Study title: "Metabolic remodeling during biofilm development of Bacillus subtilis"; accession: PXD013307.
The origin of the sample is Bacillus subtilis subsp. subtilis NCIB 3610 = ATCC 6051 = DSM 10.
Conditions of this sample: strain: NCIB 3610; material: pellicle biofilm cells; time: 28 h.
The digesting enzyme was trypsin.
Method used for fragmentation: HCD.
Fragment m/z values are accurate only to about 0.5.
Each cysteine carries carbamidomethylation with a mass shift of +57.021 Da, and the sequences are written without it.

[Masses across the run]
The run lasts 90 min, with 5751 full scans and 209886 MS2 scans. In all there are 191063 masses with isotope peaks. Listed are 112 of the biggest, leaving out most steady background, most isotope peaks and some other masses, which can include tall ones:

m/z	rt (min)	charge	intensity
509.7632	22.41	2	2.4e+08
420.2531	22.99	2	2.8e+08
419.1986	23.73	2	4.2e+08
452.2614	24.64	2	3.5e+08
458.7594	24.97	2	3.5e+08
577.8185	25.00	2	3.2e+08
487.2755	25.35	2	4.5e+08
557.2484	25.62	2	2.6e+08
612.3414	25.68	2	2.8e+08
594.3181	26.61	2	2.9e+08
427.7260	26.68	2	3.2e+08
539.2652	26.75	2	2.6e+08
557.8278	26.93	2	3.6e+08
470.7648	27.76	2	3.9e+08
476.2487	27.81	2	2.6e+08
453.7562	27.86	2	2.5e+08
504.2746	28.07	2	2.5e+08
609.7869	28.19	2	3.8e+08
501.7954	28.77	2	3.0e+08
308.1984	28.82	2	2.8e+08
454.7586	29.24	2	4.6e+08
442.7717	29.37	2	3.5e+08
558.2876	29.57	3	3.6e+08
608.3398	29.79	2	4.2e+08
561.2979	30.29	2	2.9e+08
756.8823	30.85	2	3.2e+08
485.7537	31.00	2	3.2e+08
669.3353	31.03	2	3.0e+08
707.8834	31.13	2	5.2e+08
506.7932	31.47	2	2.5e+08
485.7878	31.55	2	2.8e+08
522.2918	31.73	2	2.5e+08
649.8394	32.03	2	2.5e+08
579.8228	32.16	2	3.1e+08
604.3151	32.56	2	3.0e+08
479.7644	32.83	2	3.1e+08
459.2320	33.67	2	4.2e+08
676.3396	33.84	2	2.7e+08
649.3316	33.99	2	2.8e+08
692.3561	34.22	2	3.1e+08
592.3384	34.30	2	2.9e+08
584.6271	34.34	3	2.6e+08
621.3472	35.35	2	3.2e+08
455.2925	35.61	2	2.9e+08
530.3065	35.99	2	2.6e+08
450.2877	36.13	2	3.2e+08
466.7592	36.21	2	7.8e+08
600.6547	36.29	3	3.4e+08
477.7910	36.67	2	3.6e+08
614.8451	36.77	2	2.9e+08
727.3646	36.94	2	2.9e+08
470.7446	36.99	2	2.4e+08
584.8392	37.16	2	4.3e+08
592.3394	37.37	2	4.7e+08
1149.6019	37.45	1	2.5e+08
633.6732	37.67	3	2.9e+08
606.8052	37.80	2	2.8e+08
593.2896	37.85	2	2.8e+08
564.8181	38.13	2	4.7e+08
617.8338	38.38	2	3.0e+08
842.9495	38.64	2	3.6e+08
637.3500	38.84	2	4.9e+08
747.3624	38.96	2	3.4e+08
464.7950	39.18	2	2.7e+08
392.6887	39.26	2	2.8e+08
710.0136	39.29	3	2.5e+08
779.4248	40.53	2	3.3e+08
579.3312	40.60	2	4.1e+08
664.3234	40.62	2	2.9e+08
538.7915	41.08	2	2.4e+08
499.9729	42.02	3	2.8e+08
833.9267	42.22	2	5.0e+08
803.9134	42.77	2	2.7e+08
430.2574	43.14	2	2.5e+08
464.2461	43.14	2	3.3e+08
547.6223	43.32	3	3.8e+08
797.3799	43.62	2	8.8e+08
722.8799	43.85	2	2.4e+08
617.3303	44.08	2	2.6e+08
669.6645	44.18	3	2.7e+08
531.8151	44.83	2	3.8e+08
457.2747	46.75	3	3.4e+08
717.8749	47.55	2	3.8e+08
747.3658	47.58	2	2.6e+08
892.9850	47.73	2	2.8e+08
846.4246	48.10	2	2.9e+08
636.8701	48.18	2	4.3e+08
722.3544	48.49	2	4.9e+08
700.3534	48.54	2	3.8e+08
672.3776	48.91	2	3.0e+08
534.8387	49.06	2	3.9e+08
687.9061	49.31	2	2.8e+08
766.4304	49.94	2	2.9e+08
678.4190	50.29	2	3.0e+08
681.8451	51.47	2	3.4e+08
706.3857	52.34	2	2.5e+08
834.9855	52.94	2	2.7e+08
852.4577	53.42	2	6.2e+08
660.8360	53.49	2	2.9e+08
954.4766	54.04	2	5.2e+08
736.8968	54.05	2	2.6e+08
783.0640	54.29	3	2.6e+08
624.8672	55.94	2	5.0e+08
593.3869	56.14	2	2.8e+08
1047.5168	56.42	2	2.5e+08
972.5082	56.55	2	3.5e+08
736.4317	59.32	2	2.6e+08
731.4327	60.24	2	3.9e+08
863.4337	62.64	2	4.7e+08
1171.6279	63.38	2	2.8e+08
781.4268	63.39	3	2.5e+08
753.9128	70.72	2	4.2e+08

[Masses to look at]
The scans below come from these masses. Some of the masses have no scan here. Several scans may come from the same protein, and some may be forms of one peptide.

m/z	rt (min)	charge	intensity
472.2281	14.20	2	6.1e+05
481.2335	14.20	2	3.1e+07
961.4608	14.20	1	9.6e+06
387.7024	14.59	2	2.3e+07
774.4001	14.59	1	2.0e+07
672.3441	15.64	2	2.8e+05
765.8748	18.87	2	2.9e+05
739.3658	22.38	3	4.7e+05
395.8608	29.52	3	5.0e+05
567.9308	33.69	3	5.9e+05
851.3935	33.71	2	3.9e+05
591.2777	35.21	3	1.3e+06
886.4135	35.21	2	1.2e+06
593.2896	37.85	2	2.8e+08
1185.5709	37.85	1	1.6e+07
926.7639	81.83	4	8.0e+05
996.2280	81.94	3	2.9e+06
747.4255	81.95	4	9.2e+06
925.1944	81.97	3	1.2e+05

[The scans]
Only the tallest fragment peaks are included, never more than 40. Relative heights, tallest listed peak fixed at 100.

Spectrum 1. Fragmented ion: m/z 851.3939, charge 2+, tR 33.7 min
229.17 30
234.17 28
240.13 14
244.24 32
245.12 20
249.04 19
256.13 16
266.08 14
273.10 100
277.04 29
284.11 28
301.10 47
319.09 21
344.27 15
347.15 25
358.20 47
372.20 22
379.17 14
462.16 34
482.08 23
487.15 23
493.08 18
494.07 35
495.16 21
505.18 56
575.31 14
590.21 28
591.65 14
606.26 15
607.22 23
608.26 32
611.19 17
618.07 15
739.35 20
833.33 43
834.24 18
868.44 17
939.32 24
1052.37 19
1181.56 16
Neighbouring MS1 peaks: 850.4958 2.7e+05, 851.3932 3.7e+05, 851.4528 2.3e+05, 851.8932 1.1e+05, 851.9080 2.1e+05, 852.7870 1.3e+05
Proposed peptide: NWGYELAEKEYGDK [firm]
Fragment ions:
a2	273.10
b2	301.10
b3	358.20
b2-NH3	284.11
y8	939.32
y4	482.08
y3	319.09
y6	739.35
y9	1052.37
a4	493.08
y5	611.19
y7	868.44
y10	1181.56

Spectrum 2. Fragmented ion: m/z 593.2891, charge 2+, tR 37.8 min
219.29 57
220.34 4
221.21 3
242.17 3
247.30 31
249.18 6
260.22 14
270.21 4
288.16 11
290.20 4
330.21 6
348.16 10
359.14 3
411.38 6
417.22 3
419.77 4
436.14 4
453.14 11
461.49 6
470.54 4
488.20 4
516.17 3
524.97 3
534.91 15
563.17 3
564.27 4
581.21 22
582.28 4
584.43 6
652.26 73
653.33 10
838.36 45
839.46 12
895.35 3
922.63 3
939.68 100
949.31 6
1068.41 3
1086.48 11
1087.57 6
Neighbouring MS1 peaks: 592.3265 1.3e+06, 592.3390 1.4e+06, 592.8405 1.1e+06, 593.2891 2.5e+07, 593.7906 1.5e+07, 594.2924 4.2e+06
Proposed peptide: VFTWAQYDR [firm]
Fragment ions:
y5	652.26
a2	219.29
y6	838.36
b2	247.30
y4	581.21
y8-H2O^2+	534.91
y6 isotope	839.46
y3	453.14
y8	1086.48
b3	348.16
y5 isotope	653.33
y8 isotope	1087.57
b3-H2O	330.21
precursor-H2O^2+	584.43
y4-NH3	564.27
y4 isotope	582.28
y6^2+	419.77
y3-NH3	436.14
y2	290.20
y8-H2O	1068.41
y4-H2O	563.17
b4-H2O	516.17

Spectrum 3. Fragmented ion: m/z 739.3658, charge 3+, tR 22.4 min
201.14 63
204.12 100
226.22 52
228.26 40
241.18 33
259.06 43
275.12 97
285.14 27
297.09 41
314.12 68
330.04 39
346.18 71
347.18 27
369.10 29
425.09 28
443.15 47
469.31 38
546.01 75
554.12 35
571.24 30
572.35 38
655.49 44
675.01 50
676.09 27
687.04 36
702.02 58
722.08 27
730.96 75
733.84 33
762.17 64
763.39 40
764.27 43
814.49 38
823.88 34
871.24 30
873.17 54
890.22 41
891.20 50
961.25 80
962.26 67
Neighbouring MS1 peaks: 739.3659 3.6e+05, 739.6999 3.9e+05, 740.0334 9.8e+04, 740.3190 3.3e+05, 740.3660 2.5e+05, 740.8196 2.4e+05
Proposed peptide: IAEEQGKDAANKAQSEAEAAGK [firm]
Fragment ions:
y2	204.12
y3	275.12
y10	961.25
y15^2+	730.96
y6	546.01
y4	346.18
b3	314.12
y8	762.17
y7	675.01
b4	443.15
y9	890.22
y17^2+	823.88
b8 or b17^2+	871.24
b5	571.24
b4-H2O	425.09
y15-H2O^2+ or y15-NH3^2+	722.08
y7 isotope	676.09

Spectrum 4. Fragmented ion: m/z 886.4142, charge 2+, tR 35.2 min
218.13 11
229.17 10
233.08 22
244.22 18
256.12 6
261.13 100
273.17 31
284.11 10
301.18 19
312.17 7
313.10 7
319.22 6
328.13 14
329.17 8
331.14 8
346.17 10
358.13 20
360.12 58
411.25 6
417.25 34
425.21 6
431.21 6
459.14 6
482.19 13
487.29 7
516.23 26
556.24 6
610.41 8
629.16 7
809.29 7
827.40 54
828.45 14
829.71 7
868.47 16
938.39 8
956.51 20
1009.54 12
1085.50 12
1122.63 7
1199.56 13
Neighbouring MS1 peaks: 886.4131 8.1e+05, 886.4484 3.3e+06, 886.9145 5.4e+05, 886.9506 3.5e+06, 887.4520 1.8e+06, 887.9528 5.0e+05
Relative to scan 1, this peptide measures about 70.04 Da heavier. Shared peaks include scan 1's b2, b3, y3 and y4. Shifted by that mass: that scan's y6 to 809.29, y7 to 938.39, y8 to 1009.54, y9 to 1122.63.
Proposed peptide: NWGYELAEK[+70.0419]EYGDK [good]
Fragment ions:
a2	273.17
b3	358.13
b2	301.18
y2-H2O	244.22
y4	482.19
y8	1009.54
b2-NH3	284.11
y7	938.39
y6	809.29
y13^2+	829.71
y9	1122.63
y3	319.22

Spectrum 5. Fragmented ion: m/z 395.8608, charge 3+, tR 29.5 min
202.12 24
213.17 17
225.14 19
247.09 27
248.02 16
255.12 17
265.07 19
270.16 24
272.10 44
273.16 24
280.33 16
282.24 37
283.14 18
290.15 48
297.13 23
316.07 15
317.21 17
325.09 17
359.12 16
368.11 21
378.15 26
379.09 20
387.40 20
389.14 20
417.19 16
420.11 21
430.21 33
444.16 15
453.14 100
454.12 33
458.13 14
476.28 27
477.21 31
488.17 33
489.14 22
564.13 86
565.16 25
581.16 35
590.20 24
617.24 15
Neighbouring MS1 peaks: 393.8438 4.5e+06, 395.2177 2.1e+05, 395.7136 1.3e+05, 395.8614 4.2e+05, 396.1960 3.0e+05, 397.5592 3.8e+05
Same neutral mass as scan 2, at another charge, but 8 min earlier. Recurring here: that scan's b2, y2, y3 and y4.
Proposed peptide: VFTWAQYDR [good]
Fragment ions:
y3	453.14
y2	290.15
y4	581.16
y3 isotope	454.12
b2	247.09

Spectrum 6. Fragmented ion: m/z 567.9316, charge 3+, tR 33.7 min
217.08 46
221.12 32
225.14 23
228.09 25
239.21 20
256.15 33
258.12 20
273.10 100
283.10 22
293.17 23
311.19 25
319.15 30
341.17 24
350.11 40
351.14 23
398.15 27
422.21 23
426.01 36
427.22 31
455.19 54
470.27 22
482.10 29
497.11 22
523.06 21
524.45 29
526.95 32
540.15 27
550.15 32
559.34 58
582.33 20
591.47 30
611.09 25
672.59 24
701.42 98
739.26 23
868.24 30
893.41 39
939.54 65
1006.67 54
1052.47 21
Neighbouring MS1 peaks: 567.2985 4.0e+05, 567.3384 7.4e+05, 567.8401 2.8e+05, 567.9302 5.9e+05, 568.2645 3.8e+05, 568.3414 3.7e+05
The same neutral mass as scan 1, in a different charge state and at about the same time. Recurring here: scan 1's y3, y4, y5, y6, y7, y8 and y9.
Proposed peptide: NWGYELAEKEYGDK [firm]
Fragment ions:
a2	273.10
y12^2+	701.42
y8	939.54
y9^2+	526.95
y3	319.15
y7	868.24
y10^2+	591.47
y4	482.10
y5	611.09
y11^2+	672.59
b3-NH3	341.17
y6	739.26
b2-H2O	283.10
y8^2+	470.27
y9	1052.47
y10-H2O^2+	582.33

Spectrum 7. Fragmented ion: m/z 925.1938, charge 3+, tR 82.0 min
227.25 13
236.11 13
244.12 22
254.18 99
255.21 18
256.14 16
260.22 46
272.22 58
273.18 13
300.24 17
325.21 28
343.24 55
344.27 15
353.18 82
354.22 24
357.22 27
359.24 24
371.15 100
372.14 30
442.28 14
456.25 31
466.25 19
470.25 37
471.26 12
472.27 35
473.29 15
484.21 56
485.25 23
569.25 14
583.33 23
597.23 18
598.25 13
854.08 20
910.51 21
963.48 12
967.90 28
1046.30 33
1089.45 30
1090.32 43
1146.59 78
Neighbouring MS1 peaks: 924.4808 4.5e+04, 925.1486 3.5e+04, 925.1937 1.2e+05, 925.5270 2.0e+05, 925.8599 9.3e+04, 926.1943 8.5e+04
Proposed peptide: PSSVILSGVLLLEHLGWNEAADLVIK [good]
Fragment ions:
b4	371.15
b4-H2O	353.18
b3	272.22
b5	484.21
y2	260.22
y4	472.27
a5	456.25
b4 isotope	372.14
y20^2+	1089.45
y17^2+	967.90
b4-H2O isotope	354.22
y3	359.24
b5 isotope	485.25
a3	244.12
b5-H2O	466.25
b6	597.23

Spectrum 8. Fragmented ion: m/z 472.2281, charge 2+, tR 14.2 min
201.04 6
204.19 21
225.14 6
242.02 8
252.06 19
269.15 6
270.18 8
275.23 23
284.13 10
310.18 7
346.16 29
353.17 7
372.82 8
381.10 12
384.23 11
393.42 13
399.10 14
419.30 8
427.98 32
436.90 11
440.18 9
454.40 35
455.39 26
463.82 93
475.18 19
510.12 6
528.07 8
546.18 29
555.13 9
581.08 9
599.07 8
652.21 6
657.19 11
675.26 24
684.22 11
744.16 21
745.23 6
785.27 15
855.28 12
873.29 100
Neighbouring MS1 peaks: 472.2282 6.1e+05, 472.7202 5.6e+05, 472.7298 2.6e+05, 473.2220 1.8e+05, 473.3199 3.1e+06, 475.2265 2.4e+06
Compared with scan 3, the neutral mass is about 1272.63 Da lighter. Recurring here: scan 3's y2, y3, y4, y6 and y7.
Proposed peptide: AQS[-18.0106]EAEAAGK [fair] or AQSE[-18.0106]AEAAGK [speculative]
Fragment ions (top candidate):
y9-H2O^2+	427.98
y6	546.18
y4	346.16
y7	675.26
y3	275.23
y2	204.19
y8	744.16
y5	475.18
b3-NH3	252.06
y9-NH3	855.28
b4-NH3	381.10
y9^2+	436.90
y7-H2O	657.19
b6-NH3	581.08
y8^2+	372.82
y6-H2O	528.07
b3	269.15
y8 isotope	745.23
b7-NH3	652.21

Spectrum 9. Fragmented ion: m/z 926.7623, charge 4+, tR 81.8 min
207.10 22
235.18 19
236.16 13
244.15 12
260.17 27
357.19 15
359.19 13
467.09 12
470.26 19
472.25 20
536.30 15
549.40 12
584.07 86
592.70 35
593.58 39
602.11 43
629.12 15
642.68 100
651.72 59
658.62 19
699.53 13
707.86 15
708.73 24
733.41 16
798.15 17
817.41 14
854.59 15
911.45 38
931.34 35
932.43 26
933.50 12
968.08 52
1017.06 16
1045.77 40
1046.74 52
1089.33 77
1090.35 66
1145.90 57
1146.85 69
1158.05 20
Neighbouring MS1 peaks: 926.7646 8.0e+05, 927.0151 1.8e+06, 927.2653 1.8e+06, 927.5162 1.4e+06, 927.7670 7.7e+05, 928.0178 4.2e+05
Relative to scan 7, the neutral mass is about 930.46 Da heavier. Recurring here: scan 7's y2, y3, y4 and y20^2+.
Proposed peptide: YAGLDK[+70.0419]VNPSSVILSGVLLLEHLGWNEAADLVIK [fair]
Fragment ions:
y20^2+	1089.33
b12^2+	651.72
y21^2+	1145.90
b20-H2O^2+	1046.74
b11^2+	602.11
y19^2+	1045.77
b25^3+ or y16^2+	911.45
b8	931.34
y2	260.17
b8 isotope	932.43
a2	207.10
y4	472.25
y6	658.62
b2	235.18
y14^2+	798.15
y18^2+	1017.06
y13^2+	733.41
b13^2+	707.86
y15^2+	854.59
b7	817.41
y3	359.19

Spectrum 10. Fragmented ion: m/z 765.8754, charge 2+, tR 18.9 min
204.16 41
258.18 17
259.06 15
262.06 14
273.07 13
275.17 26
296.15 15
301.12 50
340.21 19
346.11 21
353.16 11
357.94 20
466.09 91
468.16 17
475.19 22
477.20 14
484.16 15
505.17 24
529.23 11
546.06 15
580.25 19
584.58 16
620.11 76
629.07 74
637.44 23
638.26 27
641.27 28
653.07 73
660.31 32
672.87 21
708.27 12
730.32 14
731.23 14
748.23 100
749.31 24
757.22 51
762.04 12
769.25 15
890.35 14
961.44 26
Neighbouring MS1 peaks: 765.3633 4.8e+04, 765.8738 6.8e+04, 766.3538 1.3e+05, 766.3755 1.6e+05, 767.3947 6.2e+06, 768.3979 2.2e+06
Against scan 3, this peptide measures about 685.34 Da lighter. Recurring here: scan 3's y2, y3, y4, y9 and y10.
Proposed peptide: DAANK[+70.0419]AQSEAEAAGK [good]
Fragment ions:
b12^2+	629.07
precursor-H2O^2+	757.22
y2	204.16
b6	641.27
y3	275.17
y10	961.44
y12^2+	637.44
y5	475.19
y4	346.11
y13^2+	672.87
y11^2+	580.25
b3 or y3-NH3	258.18
b7	769.25
y9	890.35
y14^2+	708.27
y6-NH3	529.23

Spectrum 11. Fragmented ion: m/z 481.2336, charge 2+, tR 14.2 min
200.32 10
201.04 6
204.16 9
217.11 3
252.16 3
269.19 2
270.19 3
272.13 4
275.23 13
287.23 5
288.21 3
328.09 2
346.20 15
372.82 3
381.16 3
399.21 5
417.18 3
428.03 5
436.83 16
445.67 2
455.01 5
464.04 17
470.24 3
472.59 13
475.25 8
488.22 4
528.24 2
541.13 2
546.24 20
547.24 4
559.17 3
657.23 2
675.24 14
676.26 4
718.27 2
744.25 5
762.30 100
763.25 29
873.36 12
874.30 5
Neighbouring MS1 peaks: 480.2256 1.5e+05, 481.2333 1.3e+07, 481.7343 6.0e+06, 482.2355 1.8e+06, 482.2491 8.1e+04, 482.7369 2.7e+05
Relative to scan 3, this peptide measures about 1254.62 Da lighter. Shared peaks include scan 3's y2, y3, y4, y6, y7 and y8.
Proposed peptide: AQSEAEAAGK [firm]
Fragment ions:
y8	762.30
y8 isotope	763.25
y6	546.24
y9-H2O^2+	436.83
y4	346.20
y7	675.24
y3	275.23
y9-NH3	873.36
b2	200.32
y2	204.16
y5	475.25
y9-NH3 isotope	874.30
b3	287.23
y8-H2O	744.25
b4-NH3	399.21
y6 isotope	547.24
y7 isotope	676.26
b3-NH3	270.19
b5-NH3	470.24
y7-H2O	657.23
y9^2+	445.67
y6-H2O	528.24
b3-H2O	269.19

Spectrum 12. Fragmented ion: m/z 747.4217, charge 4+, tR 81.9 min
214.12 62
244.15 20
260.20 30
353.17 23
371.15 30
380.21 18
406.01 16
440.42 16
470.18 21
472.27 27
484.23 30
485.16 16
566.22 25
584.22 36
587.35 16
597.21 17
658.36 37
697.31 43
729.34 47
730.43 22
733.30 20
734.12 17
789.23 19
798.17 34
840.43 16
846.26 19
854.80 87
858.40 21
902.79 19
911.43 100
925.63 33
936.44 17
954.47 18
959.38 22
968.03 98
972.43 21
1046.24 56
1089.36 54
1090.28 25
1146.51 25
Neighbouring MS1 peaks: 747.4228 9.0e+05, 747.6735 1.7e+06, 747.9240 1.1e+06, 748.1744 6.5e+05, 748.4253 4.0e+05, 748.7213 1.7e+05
Against scan 7, this peptide measures about 213.10 Da heavier. The two peak together, so the shorter may have broken off the longer in the ion source. Recurring here: scan 7's y2, y4, y17^2+ and y20^2+. Shifted by that mass: that scan's b4 to 584.22 (b6 here), b5 to 697.31 (b7 here).
Proposed peptide: VNPSSVILSGVLLLEHLGWNEAADLVIK [firm]
Fragment ions:
y16^2+	911.43
y17^2+	968.03
y15^2+	854.80
b2	214.12
y20^2+	1089.36
y7	729.34
b7	697.31
y6	658.36
b6	584.22
y14^2+	798.17
y2	260.20
y4	472.27
b6-H2O	566.22
y7 isotope	730.43
y8	858.40
y9	972.43
y13^2+	733.30
b10	954.47
b4-H2O	380.21
b10-H2O	936.44
y8-H2O	840.43
y5	587.35

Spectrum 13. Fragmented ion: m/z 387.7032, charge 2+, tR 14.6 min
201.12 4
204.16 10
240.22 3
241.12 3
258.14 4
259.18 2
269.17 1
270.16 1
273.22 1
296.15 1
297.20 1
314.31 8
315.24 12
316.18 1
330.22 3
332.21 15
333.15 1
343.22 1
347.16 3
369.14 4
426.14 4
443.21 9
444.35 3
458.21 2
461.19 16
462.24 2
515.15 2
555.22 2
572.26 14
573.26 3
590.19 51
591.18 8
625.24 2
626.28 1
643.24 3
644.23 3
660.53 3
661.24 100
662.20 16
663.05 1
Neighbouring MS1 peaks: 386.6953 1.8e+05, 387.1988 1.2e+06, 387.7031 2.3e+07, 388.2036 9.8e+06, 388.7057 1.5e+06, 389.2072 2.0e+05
Against scan 3, this peptide measures about 1441.68 Da lighter. The peaks in common include that scan's b3, b4 and y2.
Proposed peptide: IAEEQGK [firm]
Fragment ions:
y6	661.24
y5	590.19
y6 isotope	662.20
y4	461.19
y3	332.21
y5-H2O	572.26
y3-NH3	315.24
y2	204.16
b4	443.21
b3	314.31
y5 isotope	591.18
y6-NH3	644.23
y6-H2O	643.24
b4 isotope	444.35
y4 isotope	462.24

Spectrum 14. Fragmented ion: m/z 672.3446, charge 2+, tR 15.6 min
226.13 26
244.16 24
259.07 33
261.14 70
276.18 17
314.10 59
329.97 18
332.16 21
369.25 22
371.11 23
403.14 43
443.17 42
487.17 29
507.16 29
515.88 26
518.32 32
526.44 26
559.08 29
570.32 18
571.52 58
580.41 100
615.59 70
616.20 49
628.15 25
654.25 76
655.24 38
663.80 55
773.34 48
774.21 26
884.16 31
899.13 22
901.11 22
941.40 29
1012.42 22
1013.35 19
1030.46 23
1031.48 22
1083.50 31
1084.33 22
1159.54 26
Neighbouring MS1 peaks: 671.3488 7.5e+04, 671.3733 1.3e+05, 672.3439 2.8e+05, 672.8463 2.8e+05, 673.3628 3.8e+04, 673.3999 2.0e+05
Against scan 13, the neutral mass is about 569.28 Da heavier. The peaks in common include scan 13's b3 and b4. Shifted by that mass: scan 13's y2 to 773.34 (y7 here), y4 to 1030.46 (y9 here), y5 to 1159.54 (y10 here).
Proposed peptide: IAEEQGK[+70.0419]DAANK [good]
Fragment ions:
y10^2+	580.41
y2	261.14
b3	314.10
y11^2+	616.20
y7	773.34
y4	403.14
b4	443.17
y5	518.32
b10	1083.50
b8	941.40
y9^2+	515.88
y7 isotope	774.21
y10	1159.54
b6	628.15
y2-NH3	244.16
y9	1030.46
b10 isotope	1084.33
b9	1012.42
y3	332.16

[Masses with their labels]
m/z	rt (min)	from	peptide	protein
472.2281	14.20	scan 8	AQS[-18.0106]EAEAAGK (site uncertain)	icd
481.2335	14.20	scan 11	AQSEAEAAGK	icd
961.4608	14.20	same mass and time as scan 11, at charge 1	AQSEAEAAGK	icd
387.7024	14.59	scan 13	IAEEQGK	icd
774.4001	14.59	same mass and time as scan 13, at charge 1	IAEEQGK	icd
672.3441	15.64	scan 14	IAEEQGK[+70.0419]DAANK	icd
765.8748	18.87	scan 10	DAANK[+70.0419]AQSEAEAAGK	icd
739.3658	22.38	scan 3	IAEEQGKDAANKAQSEAEAAGK	icd
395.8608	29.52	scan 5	VFTWAQYDR	icd
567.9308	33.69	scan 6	NWGYELAEKEYGDK	icd
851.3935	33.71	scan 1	NWGYELAEKEYGDK	icd
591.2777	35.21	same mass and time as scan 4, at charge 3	NWGYELAEK[+70.0419]EYGDK	icd
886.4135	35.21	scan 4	NWGYELAEK[+70.0419]EYGDK	icd
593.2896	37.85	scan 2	VFTWAQYDR	icd
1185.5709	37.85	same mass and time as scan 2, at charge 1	VFTWAQYDR	icd
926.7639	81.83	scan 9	YAGLDK[+70.0419]VNPSSVILSGVLLLEHLGWNEAADLVIK (uncertain)	icd, if the peptide is right
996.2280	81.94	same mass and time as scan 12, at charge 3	VNPSSVILSGVLLLEHLGWNEAADLVIK	icd
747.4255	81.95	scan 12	VNPSSVILSGVLLLEHLGWNEAADLVIK	icd
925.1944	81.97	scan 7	PSSVILSGVLLLEHLGWNEAADLVIK	icd

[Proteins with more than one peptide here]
- Scans 1, 2, 3, 4, 5, 6, 7, 8, 10, 11, 12, 13 and 14: 9 peptides of Isocitrate dehydrogenase [NADP] (icd, P39126). These scans cover residues 234-278 and 357-384 of its 423 residues. Scan 9 may belong here too.